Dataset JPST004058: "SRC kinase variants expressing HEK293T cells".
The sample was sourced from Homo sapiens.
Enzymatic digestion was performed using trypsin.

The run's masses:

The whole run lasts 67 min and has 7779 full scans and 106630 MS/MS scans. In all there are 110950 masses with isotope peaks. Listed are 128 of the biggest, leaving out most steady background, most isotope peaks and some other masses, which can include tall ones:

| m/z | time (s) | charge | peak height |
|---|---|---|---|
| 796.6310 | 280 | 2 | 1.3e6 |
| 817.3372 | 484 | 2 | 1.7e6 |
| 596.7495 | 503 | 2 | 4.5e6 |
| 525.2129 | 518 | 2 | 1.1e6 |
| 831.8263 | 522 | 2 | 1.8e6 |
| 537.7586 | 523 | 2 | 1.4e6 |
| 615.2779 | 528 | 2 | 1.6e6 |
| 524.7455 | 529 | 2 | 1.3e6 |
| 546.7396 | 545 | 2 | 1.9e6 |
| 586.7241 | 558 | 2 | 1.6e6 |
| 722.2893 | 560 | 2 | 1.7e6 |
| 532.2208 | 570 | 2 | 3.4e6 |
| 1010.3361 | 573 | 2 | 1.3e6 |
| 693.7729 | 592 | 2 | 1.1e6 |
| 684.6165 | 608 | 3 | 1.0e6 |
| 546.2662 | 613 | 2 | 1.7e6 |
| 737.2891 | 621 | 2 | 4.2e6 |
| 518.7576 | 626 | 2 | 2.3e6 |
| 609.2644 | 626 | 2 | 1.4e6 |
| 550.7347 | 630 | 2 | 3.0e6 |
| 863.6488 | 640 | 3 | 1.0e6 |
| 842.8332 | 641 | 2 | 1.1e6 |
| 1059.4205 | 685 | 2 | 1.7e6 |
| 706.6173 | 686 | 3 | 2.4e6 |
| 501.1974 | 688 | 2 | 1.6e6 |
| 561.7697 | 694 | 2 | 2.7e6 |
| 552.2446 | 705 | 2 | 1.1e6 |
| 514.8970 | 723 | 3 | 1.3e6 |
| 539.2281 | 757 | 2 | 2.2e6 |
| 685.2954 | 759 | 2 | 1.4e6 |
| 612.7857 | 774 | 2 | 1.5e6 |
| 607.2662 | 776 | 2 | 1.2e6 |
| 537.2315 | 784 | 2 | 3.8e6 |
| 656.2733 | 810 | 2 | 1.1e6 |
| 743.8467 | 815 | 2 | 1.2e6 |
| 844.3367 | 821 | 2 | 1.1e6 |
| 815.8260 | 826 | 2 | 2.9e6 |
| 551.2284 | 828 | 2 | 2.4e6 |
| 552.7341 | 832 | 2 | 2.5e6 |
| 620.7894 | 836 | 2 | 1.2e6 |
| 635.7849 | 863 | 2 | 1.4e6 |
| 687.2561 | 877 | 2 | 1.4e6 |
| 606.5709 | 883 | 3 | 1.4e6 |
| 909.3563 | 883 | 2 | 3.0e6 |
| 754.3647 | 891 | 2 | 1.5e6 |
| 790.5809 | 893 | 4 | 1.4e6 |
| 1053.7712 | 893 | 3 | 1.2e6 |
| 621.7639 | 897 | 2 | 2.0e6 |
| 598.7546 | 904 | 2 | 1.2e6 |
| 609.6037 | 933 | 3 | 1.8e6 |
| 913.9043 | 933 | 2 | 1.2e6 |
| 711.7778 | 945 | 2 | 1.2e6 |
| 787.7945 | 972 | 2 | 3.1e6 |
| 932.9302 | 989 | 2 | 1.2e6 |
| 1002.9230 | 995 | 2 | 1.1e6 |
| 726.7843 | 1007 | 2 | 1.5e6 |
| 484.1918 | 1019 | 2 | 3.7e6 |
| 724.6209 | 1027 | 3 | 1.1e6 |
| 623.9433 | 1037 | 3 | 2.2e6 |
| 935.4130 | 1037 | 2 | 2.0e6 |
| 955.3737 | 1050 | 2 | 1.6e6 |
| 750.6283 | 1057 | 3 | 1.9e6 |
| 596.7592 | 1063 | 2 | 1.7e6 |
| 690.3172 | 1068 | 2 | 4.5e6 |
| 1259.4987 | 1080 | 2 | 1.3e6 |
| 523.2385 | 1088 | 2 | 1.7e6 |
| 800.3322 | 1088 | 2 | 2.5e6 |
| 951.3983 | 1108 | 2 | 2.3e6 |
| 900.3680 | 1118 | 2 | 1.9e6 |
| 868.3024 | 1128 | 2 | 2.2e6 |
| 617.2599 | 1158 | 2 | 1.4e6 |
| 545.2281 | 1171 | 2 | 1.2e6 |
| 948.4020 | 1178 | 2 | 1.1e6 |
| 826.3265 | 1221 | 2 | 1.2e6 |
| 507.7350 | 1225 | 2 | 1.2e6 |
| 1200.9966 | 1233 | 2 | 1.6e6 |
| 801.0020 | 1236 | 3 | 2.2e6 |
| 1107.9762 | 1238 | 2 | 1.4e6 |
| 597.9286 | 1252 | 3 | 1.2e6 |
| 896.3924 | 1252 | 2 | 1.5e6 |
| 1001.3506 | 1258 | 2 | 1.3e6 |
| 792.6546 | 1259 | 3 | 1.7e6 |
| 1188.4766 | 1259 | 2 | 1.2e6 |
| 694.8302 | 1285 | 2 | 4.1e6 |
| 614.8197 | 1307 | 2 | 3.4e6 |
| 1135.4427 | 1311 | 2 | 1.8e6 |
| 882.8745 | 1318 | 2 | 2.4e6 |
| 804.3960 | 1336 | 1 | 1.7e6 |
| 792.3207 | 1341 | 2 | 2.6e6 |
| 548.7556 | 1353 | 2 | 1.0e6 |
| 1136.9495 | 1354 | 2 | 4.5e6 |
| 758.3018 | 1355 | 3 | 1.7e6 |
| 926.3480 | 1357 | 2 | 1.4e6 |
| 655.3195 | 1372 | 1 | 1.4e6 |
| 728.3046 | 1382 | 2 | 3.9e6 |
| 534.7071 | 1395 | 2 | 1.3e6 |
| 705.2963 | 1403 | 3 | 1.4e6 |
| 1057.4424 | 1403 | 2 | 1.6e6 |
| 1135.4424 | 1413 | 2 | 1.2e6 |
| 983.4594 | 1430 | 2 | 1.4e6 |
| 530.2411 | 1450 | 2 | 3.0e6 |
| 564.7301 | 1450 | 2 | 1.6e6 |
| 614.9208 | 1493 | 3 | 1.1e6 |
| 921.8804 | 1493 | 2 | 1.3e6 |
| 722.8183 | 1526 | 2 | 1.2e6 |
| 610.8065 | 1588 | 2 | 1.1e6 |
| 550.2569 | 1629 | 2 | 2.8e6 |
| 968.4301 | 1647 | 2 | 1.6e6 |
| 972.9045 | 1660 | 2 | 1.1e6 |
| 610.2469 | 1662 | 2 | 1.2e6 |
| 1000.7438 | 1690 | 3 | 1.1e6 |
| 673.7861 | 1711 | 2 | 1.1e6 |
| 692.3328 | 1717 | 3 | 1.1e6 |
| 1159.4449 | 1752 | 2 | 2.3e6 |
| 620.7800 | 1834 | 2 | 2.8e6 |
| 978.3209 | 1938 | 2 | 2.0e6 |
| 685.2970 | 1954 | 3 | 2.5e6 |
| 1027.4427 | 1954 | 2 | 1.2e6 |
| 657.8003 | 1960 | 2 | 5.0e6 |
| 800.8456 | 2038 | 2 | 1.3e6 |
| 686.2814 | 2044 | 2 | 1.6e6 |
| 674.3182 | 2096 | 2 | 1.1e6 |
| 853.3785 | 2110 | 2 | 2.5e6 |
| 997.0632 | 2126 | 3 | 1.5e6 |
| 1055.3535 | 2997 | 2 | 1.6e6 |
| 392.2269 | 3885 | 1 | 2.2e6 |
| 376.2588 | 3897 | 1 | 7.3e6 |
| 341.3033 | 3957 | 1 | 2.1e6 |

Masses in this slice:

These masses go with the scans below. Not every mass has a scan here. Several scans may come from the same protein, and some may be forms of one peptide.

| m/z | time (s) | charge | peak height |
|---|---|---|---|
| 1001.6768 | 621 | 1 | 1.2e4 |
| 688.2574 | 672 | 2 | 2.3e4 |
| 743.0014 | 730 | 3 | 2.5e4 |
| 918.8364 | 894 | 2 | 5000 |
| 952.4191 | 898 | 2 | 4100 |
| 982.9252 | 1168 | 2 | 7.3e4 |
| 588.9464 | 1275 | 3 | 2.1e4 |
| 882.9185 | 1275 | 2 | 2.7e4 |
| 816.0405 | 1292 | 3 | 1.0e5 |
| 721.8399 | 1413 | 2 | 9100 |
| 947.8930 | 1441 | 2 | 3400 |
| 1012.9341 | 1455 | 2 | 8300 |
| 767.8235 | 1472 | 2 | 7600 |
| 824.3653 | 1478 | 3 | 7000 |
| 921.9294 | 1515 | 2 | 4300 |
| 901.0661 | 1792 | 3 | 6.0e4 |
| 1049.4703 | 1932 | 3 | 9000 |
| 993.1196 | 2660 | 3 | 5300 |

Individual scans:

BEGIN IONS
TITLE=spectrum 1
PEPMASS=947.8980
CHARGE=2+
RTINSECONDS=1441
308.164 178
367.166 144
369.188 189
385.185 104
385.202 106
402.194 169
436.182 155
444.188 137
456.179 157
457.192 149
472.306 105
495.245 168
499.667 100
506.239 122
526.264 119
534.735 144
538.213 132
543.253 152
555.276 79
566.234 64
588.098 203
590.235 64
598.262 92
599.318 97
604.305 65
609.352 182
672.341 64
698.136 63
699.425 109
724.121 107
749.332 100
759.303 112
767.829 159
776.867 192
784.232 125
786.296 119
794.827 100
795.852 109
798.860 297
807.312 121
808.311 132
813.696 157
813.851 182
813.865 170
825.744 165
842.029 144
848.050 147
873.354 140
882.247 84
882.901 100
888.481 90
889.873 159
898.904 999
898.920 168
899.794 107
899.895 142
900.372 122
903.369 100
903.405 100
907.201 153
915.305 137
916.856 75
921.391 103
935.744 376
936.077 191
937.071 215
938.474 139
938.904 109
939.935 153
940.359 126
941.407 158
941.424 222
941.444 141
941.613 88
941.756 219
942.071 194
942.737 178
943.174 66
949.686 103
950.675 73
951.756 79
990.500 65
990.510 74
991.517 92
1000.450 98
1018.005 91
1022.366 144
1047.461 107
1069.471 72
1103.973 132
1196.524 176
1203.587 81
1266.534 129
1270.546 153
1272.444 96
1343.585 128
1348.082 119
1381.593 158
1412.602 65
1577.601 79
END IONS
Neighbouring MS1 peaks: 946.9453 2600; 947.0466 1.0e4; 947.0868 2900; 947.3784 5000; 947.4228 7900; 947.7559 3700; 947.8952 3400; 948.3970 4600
Peak labels: prec-H3PO4++ 898.904, y10-H2O+ 1196.524, y15-H2O++ 873.354, y4+ 506.239, b8-H3PO4+ 807.312, prec-H2O++ 938.904, y6+ 749.332, y8+ M+1 991.517, y11-H3PO4+ 1203.587, y8+ 990.510, y12-H2O+ 1412.602
Top hit: MADFESGS[Phospho]IKNEEETK
Assignment confidence: 70%
Alternative assignments: MADFES[Phospho]GSIKNEEETK - 20%
Positional isomers that this scan does not fully resolve.

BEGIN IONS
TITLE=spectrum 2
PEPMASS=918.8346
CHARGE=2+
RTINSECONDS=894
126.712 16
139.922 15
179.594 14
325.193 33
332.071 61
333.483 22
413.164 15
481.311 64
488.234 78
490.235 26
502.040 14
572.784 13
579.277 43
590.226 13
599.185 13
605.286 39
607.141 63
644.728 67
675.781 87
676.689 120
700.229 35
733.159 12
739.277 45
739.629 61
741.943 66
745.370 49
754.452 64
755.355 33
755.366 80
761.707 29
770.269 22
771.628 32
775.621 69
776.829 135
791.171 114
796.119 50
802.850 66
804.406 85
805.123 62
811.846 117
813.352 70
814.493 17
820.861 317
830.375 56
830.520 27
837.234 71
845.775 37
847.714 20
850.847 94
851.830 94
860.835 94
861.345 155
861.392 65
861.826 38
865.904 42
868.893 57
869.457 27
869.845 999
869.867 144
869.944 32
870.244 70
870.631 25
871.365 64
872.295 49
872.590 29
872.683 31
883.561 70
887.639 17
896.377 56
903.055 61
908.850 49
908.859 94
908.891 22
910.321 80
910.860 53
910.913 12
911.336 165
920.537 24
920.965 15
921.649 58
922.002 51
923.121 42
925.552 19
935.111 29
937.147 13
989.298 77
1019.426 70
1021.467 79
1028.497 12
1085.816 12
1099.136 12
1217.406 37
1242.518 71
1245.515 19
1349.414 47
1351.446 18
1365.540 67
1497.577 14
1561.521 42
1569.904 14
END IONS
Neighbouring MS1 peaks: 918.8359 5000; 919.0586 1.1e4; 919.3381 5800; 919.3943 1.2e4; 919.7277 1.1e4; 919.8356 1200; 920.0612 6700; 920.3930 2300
Peak labels: no ion series assigned
Top hit: no confident match

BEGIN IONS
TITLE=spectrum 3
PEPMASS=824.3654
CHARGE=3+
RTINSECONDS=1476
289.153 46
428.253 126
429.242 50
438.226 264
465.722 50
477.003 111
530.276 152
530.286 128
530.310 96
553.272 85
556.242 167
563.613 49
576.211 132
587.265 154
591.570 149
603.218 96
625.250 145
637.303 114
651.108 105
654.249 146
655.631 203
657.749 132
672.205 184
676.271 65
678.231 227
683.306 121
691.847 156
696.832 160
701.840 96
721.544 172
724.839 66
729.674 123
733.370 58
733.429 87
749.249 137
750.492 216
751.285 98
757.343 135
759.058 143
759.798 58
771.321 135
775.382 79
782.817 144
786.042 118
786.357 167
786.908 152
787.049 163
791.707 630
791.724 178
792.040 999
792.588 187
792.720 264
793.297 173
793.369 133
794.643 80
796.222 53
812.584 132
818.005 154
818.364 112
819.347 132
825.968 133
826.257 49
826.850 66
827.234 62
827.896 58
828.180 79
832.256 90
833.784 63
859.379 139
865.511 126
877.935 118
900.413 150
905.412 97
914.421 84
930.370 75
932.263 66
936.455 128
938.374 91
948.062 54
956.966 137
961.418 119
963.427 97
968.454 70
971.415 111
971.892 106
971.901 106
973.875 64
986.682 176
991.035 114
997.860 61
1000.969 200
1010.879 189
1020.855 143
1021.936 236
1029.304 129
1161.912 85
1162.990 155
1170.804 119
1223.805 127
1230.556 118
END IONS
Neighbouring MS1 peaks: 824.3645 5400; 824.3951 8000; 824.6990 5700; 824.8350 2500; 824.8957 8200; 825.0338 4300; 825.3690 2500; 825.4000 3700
Peak labels: prec-H3PO4+++ M+1 792.040, prec-H3PO4+++ 791.707, y17++ 1021.936, y9++ 556.242, b20++ 1162.990, b17-H3PO4++ 956.966, b5+ 530.286, b11++ 637.303, prec-H2O+++ 818.364, y16++ 971.415, b4+ 429.242
Top hit: DSLITPHVSRS[Phospho]STPRES[Phospho]PC[Carbamidomethyl]GK
Assignment confidence: 15%
Alternative assignments: DSLITPHVS[Phospho]RSSTPRES[Phospho]PC[Carbamidomethyl]GK - 15%; DSLITPHVS[Phospho]RSST[Phospho]PRESPC[Carbamidomethyl]GK - 10%; DSLITPHVSRS[Phospho]ST[Phospho]PRESPC[Carbamidomethyl]GK - 10%
Positional isomers that this scan does not fully resolve.

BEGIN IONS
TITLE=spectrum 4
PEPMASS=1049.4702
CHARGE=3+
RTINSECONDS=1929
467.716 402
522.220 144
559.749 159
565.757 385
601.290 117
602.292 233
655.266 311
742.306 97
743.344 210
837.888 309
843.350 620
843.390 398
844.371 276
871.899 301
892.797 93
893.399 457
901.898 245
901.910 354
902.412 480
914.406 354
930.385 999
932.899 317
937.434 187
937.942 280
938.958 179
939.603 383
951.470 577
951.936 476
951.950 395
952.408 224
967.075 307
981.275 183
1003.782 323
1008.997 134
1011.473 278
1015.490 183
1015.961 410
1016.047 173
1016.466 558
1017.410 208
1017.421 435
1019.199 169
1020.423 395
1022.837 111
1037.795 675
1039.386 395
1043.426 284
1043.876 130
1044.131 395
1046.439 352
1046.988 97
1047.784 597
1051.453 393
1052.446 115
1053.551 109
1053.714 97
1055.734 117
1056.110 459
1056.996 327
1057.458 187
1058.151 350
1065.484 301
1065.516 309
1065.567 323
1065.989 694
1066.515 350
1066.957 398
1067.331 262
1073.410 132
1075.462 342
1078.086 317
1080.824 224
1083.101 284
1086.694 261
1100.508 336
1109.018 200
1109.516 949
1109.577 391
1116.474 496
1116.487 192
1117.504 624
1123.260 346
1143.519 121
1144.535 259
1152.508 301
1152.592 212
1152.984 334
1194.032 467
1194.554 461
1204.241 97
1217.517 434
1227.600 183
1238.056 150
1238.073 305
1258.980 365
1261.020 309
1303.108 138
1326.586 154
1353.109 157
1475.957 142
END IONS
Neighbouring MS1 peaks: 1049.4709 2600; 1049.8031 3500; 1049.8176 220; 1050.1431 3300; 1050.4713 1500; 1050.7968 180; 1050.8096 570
Peak labels: y8+ 930.385, b20++ M+1 1065.989, y7+ 843.350, b19++ M+1 1016.466, b17++ M+1 902.412, b23-H2O++ 1194.032, b23-NH3++ 1194.554, b17-NH3++ 893.399, b19++ 1015.961, y20++ 1066.957, b17++ 901.910, b21-NH3++ 1100.508, y22++ 1152.984, b20-NH3++ 1056.996, y5+ 655.266, b20++ 1065.484, b22++ 1152.508, b14++ 743.344, y9+ 1017.410, b21++ 1109.018, y10+ 1116.487, b26-NH3++ 1353.109, y12-H2O+ 1326.586, b24-NH3++ 1238.056, b22-H2O++ 1143.519, b5+ 601.290, y6+ 742.306
Top hit: ERTDVIQGDDVADATSEVEVSSTSETT[Phospho]PK
Assignment confidence: 65%
Alternative assignments: ERTDVIQGDDVADATSEVEVSSTSET[Phospho]TPK - 15%; ERTDVIQGDDVADATSEVEVSSTS[Phospho]ETTPK - 10%
Positional isomers that this scan does not fully resolve.

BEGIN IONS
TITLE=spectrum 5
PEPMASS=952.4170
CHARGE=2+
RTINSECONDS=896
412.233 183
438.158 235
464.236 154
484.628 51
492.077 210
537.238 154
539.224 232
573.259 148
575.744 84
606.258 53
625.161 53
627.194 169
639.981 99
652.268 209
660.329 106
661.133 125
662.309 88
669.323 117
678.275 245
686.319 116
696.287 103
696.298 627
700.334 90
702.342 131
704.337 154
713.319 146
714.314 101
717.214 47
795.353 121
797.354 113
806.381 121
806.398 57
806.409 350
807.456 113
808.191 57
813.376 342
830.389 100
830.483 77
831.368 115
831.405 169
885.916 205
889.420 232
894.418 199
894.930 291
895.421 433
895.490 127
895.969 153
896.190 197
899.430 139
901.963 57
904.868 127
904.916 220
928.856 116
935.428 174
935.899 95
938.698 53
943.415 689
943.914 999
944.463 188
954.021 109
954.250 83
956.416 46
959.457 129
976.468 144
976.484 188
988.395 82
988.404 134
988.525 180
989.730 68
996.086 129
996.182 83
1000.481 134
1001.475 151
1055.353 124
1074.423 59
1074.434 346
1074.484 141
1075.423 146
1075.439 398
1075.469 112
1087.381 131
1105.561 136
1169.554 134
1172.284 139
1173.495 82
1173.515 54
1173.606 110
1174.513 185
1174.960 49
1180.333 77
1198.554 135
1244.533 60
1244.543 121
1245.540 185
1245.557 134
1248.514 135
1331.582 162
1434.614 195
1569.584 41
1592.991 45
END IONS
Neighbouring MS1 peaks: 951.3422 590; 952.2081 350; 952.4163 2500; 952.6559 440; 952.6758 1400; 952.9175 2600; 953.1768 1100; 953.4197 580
Peak labels: prec-NH3++ 943.914, prec-H2O++ 943.415, y10+ M+1 1075.439, y10+ 1074.434, b8-NH3+ 813.376, y9-H3PO4+ 889.420, y12+ M+1 1245.540, y13+ 1331.582, y4+ 464.236, b5+ 573.259, b7-H2O+ 713.319, y10-H3PO4+ 976.468, b9-H2O+ 899.430, b12-H2O+ 1248.514, b10-H3PO4+ 1000.481, y12+ M+1 1245.557, y8+ 806.381, y12+ 1244.543, y16++ 831.368, b7-NH3+ 714.314, b8+ 830.389, y11+ 1173.495
Top hit: QNQTTSAVST[Phospho]PASSETSK
Assignment confidence: 55%
Alternative assignments: QNQTTSAVS[Phospho]TPASSETSK - 25%
Positional isomers that this scan does not fully resolve.

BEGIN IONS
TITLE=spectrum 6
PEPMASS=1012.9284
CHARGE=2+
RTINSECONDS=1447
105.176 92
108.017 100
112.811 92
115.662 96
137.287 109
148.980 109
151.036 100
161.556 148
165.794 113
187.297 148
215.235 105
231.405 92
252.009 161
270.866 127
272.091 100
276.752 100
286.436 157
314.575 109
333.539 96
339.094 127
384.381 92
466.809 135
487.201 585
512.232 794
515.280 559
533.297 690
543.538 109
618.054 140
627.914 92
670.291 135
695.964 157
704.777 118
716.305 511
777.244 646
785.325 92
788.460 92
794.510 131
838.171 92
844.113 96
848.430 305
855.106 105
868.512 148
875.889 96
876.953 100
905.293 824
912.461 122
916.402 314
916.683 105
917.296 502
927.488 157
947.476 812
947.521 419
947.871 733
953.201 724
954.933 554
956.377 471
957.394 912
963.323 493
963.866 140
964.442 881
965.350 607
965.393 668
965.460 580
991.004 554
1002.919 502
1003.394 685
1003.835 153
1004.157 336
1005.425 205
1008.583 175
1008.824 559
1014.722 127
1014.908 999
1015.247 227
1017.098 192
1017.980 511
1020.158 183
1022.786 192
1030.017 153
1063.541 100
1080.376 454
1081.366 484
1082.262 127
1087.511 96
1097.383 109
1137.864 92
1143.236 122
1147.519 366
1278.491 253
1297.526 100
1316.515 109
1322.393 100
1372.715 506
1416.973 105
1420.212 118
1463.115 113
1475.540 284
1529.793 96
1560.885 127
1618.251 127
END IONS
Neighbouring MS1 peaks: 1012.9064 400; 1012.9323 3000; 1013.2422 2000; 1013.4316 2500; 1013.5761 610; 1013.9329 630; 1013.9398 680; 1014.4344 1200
Peak labels: y17-NH3++ 947.871, y5+ 533.297, y5-H2O+ 515.280, y17++ 956.377, b13-NH3+ 1475.540, y9-H3PO4+ 927.488, b6+ 670.291
Top hit: IPC[Carbamidomethyl]DSPQSDPVDT[Phospho]PTSTK
Assignment confidence: 35%
Alternative assignments: IPC[Carbamidomethyl]DSPQS[Phospho]DPVDTPTSTK - 15%; IPC[Carbamidomethyl]DS[Phospho]PQSDPVDTPTSTK - 5%
Positional isomers that this scan does not fully resolve.

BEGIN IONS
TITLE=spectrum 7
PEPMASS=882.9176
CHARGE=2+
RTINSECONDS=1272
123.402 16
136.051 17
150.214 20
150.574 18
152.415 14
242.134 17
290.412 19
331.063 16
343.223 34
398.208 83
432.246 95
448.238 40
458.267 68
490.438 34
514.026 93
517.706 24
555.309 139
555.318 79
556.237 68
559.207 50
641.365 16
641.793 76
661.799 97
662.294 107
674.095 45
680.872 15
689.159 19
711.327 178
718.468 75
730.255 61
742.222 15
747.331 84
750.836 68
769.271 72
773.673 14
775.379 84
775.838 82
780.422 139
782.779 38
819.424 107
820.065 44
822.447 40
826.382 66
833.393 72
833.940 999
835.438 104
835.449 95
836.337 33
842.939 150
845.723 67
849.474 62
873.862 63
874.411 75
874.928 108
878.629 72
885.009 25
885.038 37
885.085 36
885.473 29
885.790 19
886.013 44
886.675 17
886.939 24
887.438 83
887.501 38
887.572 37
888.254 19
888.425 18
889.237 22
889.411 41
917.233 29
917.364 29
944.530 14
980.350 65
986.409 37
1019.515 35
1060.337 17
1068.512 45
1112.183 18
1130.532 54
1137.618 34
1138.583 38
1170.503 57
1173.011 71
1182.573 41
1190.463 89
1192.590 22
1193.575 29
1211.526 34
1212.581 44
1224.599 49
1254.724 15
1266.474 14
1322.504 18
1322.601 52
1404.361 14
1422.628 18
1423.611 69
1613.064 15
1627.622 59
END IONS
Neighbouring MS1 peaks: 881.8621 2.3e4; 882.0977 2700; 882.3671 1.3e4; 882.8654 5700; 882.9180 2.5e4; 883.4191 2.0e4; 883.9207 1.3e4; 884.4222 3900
Peak labels: prec-H3PO4++ 833.940, y12++ 711.327, y7+ 780.422, y11++ M+1 662.294, y11++ 661.799, b8-H3PO4+ 887.438, y13++ 775.838, y5+ 555.318, prec-NH3++ 874.411, y4+ 458.267, y14++ 826.382, y11+ 1322.601, y11-H3PO4+ 1224.599, b12+ 1422.628
Top hit: ITEVSC[Carbamidomethyl]KS[Phospho]PQPDPVK
Assignment confidence: 90%
Alternative assignments: ITEVS[Phospho]C[Carbamidomethyl]KSPQPDPVK - 5%
Positional isomers that this scan does not fully resolve.

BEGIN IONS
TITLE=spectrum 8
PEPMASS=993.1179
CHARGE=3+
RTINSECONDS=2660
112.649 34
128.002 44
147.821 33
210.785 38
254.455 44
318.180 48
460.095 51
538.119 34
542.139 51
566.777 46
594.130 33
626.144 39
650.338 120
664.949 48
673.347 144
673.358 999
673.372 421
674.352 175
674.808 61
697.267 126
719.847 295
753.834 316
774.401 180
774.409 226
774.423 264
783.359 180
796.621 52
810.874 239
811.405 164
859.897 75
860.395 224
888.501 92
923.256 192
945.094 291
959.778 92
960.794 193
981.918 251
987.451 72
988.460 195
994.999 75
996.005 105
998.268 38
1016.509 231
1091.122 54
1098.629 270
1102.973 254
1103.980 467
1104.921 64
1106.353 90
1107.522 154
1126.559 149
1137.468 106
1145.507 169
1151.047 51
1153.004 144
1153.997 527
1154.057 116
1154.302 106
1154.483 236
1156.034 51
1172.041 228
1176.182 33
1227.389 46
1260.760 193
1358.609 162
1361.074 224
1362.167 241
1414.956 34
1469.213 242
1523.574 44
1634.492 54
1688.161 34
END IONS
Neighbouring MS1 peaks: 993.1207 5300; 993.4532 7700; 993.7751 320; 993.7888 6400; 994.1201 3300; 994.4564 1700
Peak labels: b13++ 753.834, y9+ 1016.509, y23++ 1361.074, y7+ 774.401, y11+ 1358.609, y6+ 673.347, b19++ 1153.004, b12++ 697.267, b15++ 859.897, prec-NH3+++ 987.451
Top hit: KKPEDS[Phospho]PSDDDVLIVY[Phospho]ELTPTAEQK
Assignment confidence: 75%
Alternative assignments: KKPEDSPS[Phospho]DDDVLIVY[Phospho]ELTPTAEQK - 15%
Positional isomers that this scan does not fully resolve.

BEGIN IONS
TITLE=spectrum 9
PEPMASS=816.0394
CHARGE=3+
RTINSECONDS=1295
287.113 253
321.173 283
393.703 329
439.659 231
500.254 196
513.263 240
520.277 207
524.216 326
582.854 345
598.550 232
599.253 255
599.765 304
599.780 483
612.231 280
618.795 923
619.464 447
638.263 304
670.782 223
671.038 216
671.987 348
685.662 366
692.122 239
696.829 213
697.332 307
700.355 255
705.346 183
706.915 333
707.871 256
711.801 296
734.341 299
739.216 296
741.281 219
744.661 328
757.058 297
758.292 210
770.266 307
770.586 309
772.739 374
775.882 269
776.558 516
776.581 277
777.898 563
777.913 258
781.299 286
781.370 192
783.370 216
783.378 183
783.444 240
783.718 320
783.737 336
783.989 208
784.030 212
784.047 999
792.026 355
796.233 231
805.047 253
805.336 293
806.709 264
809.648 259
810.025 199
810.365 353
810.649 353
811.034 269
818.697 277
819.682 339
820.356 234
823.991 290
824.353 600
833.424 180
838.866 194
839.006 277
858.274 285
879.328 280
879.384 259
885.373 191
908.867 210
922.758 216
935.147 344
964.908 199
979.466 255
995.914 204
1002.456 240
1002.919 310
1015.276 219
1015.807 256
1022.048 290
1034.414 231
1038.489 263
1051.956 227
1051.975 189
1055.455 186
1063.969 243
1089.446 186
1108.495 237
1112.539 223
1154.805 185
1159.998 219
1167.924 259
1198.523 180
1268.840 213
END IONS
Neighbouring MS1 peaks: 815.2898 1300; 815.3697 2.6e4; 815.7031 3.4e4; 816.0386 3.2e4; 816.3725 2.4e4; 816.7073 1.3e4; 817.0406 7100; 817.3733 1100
Peak labels: y11++ 618.795, prec-NH3+++ 810.365, y19+++ 744.661, prec-H3PO4+++ M+1 783.718, b12++ 711.801, y3+ 321.173, y18++ 1051.956, b10-H3PO4+ 1112.539, prec-H2O+++ 810.025, prec-H3PO4+++ 783.378
Top hit: ITEVSC[Carbamidomethyl]KS[Phospho]PQPDPVKT[Phospho]PTSSK
Assignment confidence: 30%
Alternative assignments: ITEVS[Phospho]C[Carbamidomethyl]KSPQPDPVKT[Phospho]PTSSK - 5%
Positional isomers that this scan does not fully resolve.

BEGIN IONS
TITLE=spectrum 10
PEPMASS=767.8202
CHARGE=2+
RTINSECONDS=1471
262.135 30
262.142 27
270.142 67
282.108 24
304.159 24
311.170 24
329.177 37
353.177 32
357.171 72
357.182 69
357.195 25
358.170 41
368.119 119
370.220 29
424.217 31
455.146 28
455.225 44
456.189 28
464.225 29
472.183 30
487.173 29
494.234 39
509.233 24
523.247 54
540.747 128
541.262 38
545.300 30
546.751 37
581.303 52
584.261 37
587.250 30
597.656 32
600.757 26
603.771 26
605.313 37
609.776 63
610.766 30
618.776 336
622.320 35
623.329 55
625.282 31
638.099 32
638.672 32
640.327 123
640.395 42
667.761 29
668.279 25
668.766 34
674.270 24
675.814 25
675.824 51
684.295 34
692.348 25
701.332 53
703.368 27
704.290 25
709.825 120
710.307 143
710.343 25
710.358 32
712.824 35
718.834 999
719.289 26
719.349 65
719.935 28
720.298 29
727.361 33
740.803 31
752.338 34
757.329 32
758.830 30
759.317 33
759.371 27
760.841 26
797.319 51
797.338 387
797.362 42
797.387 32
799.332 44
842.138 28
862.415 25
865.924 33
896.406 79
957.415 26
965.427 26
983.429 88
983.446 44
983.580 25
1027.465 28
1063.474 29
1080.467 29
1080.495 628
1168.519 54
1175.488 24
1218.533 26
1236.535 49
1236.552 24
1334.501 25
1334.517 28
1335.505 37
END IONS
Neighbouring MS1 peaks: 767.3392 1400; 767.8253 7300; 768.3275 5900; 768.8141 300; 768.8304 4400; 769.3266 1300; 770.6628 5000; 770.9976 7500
Peak labels: prec-H3PO4++ 718.834, y10+ 1080.495, y7+ 797.338, y12-H3PO4++ 618.776, y6+ 710.307, y10++ 540.747, b7-H3PO4+ 640.327, b3+ 368.119, y9+ 983.429, y8+ 896.406, b4-H3PO4+ 357.182, b3-H3PO4+ 270.142, y12-H3PO4+ 1236.535, y4+ 494.234, b6-H3PO4+ 541.262, y11++ 584.261, b8-H3PO4+ 727.361, prec-NH3++ 759.317, prec-H2O++ 758.830, b7-H2O+ 720.298, y10-NH3+ 1063.474, y12++ 667.761, b4+ 455.146, y12+ 1334.517, y2+ 262.142, y9-H2O+ 965.427
Top hit: SIS[Phospho]SPSVSSETMDK
Assignment confidence: 90%
Alternative assignments: SISS[Phospho]PSVSSETMDK - 5%
Positional isomers that this scan does not fully resolve.

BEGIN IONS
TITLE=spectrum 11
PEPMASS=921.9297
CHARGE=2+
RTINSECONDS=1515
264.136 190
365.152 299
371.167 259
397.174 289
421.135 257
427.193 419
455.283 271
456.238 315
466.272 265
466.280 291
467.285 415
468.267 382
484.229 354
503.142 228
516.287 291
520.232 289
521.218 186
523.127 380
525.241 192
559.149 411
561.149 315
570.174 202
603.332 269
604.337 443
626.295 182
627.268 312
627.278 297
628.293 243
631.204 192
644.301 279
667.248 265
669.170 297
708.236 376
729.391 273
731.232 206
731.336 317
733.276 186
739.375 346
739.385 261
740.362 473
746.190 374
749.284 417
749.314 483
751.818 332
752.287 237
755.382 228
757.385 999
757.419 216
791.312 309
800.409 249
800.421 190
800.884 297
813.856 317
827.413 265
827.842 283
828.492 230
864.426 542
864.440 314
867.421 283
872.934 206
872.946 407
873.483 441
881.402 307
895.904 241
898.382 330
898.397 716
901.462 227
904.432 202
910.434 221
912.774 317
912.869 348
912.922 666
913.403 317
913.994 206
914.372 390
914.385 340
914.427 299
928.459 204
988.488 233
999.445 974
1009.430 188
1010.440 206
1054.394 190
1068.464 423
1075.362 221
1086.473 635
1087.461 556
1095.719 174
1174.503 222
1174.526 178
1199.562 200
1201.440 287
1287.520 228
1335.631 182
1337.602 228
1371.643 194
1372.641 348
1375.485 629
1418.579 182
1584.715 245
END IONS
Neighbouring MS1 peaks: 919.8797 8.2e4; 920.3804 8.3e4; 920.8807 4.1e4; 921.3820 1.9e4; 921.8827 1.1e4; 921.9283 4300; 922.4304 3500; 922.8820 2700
Peak labels: b7+ 757.385, y9+ 999.445, y8+ 898.397, prec-H2O++ 912.922, y10+ 1086.473, b7-NH3+ 740.362, y10-H2O+ 1068.464, y3+ 427.193, b7-H2O+ 739.375, prec-NH3++ 913.403, b6-NH3+ 627.268, y12-NH3++ 627.278, y15++ 800.884, b6+ 644.301, a7+ 729.391, b3+ 371.167, y8-H3PO4+ 800.409, y10-H3PO4+ 988.488, y9-H3PO4+ 901.462, prec-H3PO4++ 872.934, y11+ 1199.562, y13+ 1371.643, b6-H2O+ 626.295
Top hit: QNQTTAISTPASSEIS[Phospho]K
Assignment confidence: 45%
Alternative assignments: QNQTTAISTPASS[Phospho]EISK - 35%; QNQTTAISTPAS[Phospho]SEISK - 20%
Positional isomers that this scan does not fully resolve.

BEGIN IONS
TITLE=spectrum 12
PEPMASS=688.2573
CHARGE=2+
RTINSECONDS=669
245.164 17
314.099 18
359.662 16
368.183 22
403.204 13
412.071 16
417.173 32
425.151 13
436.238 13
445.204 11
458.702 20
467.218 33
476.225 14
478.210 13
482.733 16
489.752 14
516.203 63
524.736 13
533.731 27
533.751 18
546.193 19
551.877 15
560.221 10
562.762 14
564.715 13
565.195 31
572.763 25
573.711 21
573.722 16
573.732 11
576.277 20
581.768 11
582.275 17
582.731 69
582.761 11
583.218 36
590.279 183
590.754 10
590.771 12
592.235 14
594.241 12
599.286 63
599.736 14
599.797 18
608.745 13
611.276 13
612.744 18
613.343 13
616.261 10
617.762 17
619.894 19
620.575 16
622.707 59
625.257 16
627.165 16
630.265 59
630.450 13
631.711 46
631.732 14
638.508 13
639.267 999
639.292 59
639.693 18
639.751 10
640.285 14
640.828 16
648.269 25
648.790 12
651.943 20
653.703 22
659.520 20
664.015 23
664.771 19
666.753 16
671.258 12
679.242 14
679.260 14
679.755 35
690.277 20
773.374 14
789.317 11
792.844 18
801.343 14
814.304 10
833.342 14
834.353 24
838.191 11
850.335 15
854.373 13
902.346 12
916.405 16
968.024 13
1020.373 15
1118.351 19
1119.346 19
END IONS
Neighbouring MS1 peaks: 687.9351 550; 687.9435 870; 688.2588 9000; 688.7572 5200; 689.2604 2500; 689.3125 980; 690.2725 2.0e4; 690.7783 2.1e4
Peak labels: prec-H3PO4++ 639.267, b8-H3PO4++ 516.203, b9++ 622.707, b6++ 417.173, b8++ 565.195, b6-H3PO4++ 368.183, y8+ M+1 1119.346, y8+ 1118.351, b5++ 359.662, b9-H3PO4++ 573.722, y8-H3PO4+ 1020.373, b6+ 833.342, prec-H2O++ 679.242, b3+ 425.151, y6+ 814.304, y5-H3PO4+ 560.221
Top hit: TRS[Phospho]HRDS[Phospho]EDI
Assignment confidence: 95%

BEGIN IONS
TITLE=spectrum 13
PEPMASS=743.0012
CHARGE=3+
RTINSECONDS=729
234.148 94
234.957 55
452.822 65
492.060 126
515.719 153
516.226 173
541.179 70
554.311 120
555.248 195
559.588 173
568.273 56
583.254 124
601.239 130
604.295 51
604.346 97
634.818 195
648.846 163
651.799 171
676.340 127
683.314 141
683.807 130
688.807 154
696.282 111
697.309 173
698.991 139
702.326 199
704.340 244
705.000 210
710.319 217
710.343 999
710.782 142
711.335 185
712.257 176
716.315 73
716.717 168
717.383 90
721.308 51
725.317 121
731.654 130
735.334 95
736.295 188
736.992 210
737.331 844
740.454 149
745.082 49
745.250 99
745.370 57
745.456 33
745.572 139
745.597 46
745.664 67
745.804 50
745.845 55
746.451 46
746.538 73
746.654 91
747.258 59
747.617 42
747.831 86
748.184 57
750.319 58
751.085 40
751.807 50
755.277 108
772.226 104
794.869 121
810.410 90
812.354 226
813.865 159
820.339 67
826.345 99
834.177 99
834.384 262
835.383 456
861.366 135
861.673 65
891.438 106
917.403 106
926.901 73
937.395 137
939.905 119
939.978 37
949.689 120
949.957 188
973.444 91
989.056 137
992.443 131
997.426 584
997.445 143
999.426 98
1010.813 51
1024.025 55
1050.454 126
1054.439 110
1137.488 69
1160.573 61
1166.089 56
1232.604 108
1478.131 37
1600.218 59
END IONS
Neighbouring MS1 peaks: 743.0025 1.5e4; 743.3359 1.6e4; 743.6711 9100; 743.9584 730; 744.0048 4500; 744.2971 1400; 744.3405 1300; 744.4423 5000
Peak labels: prec-H3PO4+++ 710.343, prec-NH3+++ 737.331, b18++ 997.426, y8+ 834.384, b14++ 812.354, prec-H2O+++ 736.992, b12++ 697.309, b12-NH3++ 688.807, b17++ 939.905, y2+ 234.148, b13++ 747.831, y7-NH3+ 716.315, b7+ 745.370, y6+ 604.295
Top hit: LTRTSGETTQT[Phospho]HTEPTGDSK
Assignment confidence: 45%
Alternative assignments: LTRTSGET[Phospho]TQTHTEPTGDSK - 20%; LTRTSGETT[Phospho]QTHTEPTGDSK - 10%; LTRTS[Phospho]GETTQTHTEPTGDSK - 5%
Positional isomers that this scan does not fully resolve.

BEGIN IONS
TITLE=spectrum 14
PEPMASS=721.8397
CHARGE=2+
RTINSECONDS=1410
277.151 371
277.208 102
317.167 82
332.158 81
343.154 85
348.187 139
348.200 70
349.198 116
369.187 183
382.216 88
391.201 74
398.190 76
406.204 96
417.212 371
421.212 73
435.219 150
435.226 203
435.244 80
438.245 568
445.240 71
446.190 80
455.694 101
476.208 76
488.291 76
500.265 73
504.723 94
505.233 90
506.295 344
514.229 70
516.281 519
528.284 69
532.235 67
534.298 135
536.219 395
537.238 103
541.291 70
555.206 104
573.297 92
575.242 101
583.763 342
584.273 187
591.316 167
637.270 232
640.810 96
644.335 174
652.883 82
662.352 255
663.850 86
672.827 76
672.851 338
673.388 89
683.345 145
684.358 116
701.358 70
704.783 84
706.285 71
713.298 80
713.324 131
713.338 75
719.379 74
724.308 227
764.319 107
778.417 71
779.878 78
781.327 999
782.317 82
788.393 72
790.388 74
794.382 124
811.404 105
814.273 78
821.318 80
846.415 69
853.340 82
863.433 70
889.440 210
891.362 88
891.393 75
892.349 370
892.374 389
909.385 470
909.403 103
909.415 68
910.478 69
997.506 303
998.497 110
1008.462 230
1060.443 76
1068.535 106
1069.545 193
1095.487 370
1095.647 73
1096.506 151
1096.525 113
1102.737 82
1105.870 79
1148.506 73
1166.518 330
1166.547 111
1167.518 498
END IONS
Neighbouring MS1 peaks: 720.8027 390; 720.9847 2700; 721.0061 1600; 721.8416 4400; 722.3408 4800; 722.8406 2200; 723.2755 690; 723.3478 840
Peak labels: y7+ 781.327, y4-H3PO4+ 438.245, b5-H2O+ 516.281, y8+ 909.385, y4+ 536.219, b2+ 277.151, b4-H2O+ 417.212, y10+ 1095.487, y8-NH3+ 892.349, a5+ 506.295, y11++ 583.763, prec-H3PO4++ 672.851, y11+ 1166.518, y10-H3PO4+ 997.506, b6+ 662.352, y5+ 637.270, y9+ 1008.462, y6+ 724.308, b9-H2O+ 889.440, b4+ 435.226, b6-H2O+ 644.335, y12-H3PO4++ 591.316, y7-H3PO4+ 683.345, b3+ 348.187, b5+ 534.298, prec-NH3++ 713.324, y11-H3PO4+ 1068.535, y8-H3PO4+ 811.404, y11-NH3++ 575.242, y8-H3PO4++ 406.204, y9++ 504.723, y8-H2O+ 891.362, y8-H2O++ 446.190, b7+ 719.379, y11-H2O+ 1148.506, b8-H2O+ 788.393, y6-H2O+ 706.285, b7-H2O+ 701.358, y9-H3PO4+ 910.478
Top hit: YIASVQGSTPS[Phospho]PR
Assignment confidence: 99%

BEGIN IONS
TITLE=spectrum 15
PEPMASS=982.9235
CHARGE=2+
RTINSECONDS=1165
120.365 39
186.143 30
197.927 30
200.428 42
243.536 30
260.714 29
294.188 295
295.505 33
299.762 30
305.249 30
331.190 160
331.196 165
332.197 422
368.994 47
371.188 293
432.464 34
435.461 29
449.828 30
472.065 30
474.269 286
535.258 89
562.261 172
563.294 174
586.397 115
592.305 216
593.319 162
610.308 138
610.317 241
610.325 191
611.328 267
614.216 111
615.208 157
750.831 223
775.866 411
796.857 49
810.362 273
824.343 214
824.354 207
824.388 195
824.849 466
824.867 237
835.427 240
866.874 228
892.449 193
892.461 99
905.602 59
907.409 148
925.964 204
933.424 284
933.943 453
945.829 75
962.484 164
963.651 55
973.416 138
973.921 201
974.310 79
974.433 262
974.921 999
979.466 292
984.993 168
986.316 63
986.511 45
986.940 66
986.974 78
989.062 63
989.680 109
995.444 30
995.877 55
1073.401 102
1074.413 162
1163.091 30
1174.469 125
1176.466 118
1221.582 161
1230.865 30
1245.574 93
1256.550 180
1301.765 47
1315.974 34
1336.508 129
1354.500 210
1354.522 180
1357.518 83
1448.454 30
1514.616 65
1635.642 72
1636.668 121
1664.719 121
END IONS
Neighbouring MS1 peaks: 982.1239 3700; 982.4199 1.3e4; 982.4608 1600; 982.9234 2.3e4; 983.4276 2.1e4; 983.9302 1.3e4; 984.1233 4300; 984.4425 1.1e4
Peak labels: prec-H3PO4++ 933.943, y15++ 866.874, prec-H2O++ 973.921, b8+ 892.449, b5+ 562.261, y3+ 331.196, b10+ 1174.469, y9+ 1073.401, y13-H2O+ 1514.616
Top hit: MTSLETKTS[Phospho]DTETEPSK
Assignment confidence: 30%
Alternative assignments: MTSLETKTSDT[Phospho]ETEPSK - 10%; MTSLETKTSDTET[Phospho]EPSK - 10%
Positional isomers that this scan does not fully resolve.

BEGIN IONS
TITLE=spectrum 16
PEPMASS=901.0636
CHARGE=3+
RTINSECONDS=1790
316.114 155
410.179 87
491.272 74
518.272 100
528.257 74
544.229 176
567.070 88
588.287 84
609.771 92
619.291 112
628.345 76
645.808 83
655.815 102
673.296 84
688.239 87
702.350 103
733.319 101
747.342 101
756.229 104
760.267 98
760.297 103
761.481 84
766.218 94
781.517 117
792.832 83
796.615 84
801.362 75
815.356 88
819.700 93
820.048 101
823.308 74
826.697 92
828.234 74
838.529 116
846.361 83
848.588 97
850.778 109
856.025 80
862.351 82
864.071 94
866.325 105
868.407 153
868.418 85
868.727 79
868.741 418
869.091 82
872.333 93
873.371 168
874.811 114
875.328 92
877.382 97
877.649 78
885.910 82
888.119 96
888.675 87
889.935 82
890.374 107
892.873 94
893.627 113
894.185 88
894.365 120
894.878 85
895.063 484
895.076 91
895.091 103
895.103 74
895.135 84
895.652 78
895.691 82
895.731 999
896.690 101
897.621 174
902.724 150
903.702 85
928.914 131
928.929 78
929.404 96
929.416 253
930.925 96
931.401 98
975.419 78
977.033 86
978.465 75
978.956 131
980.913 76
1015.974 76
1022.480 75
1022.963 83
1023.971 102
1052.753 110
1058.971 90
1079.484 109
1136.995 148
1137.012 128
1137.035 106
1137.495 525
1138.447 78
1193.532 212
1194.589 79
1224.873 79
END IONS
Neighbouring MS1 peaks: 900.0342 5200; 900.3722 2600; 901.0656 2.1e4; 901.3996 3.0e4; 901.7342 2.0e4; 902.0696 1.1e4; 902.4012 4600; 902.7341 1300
Peak labels: prec-H2O+++ 895.063, prec-H3PO4+++ M+1 868.741, y17++ M+1 929.416, y22++ 1193.532, b5+ 544.229, b3+ 316.114, prec-H3PO4+++ 868.407, y21++ 1136.995, y17++ 928.914, y20++ 1079.484, y18++ 978.465
Top hit: EDALDDSVSSSSVHAS[Phospho]PLASS[Phospho]PVRK
Assignment confidence: 25%
Alternative assignments: EDALDDSVSSSSVHAS[Phospho]PLAS[Phospho]SPVRK - 10%; EDALDDSVSSSSVHASPLAS[Phospho]S[Phospho]PVRK - 10%
Positional isomers that this scan does not fully resolve.

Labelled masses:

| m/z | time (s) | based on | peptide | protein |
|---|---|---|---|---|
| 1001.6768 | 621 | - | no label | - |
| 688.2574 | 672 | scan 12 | TRS[Phospho]HRDS[Phospho]EDI | MKI67 |
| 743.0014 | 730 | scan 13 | LTRTSGETTQT[Phospho]HTEPTGDSK (only a guess) | MKI67, if the peptide is right |
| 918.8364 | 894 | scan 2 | no label | - |
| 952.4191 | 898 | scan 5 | QNQTTSAVST[Phospho]PASSETSK (uncertain) | RANBP2, if the peptide is right |
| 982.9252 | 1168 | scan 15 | MTSLETKTS[Phospho]DTETEPSK (only a guess) | MKI67, if the peptide is right |
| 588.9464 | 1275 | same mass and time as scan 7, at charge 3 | ITEVSC[Carbamidomethyl]KS[Phospho]PQPDPVK (site uncertain) | MKI67 |
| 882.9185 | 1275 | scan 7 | ITEVSC[Carbamidomethyl]KS[Phospho]PQPDPVK (site uncertain) | MKI67 |
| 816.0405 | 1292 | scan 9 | ITEVSC[Carbamidomethyl]KS[Phospho]PQPDPVKT[Phospho]PTSSK (only a guess) | MKI67, if the peptide is right |
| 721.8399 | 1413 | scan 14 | YIASVQGSTPS[Phospho]PR | RANBP2 |
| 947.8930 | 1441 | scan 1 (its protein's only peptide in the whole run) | MADFESGS[Phospho]IKNEEETK (site uncertain) | TSHZ3 (rests on one peptide) |
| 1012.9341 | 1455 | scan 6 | IPC[Carbamidomethyl]DSPQSDPVDT[Phospho]PTSTK (only a guess) | MKI67, if the peptide is right |
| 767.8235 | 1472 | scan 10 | SIS[Phospho]SPSVSSETMDK (site uncertain) | RANBP2 |
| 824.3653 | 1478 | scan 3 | DSLITPHVSRS[Phospho]STPRES[Phospho]PC[Carbamidomethyl]GK (only a guess) | RANBP2 (or a close relative), if the peptide is right |
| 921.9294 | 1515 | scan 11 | QNQTTAISTPASSEIS[Phospho]K (site uncertain) | RANBP2 |
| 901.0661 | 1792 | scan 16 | EDALDDSVSSSSVHAS[Phospho]PLASS[Phospho]PVRK (only a guess) | RANBP2 (or a close relative), if the peptide is right |
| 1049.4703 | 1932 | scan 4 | ERTDVIQGDDVADATSEVEVSSTSETT[Phospho]PK (site uncertain) | RANBP2 |
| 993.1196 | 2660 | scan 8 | KKPEDS[Phospho]PSDDDVLIVY[Phospho]ELTPTAEQK (site uncertain) | RANBP2 |

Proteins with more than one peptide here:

- Scans 4, 8, 10, 11 and 14: 5 peptides of E3 SUMO-protein ligase RanBP2 (RANBP2, P49792). These scans cover residues 11-23, 1753-1769, 2478-2506, 2621-2645 and 2802-2815 of its 3224 residues. Scans 3, 5 and 16 may belong here too.
- Scans 7 and 12: 2 peptides of Proliferation marker protein Ki-67 (MKI67, P46013). These scans cover residues 1976-1990 and 3247-3256 of its 3256 residues. Scans 6, 9, 13 and 15 may belong here too.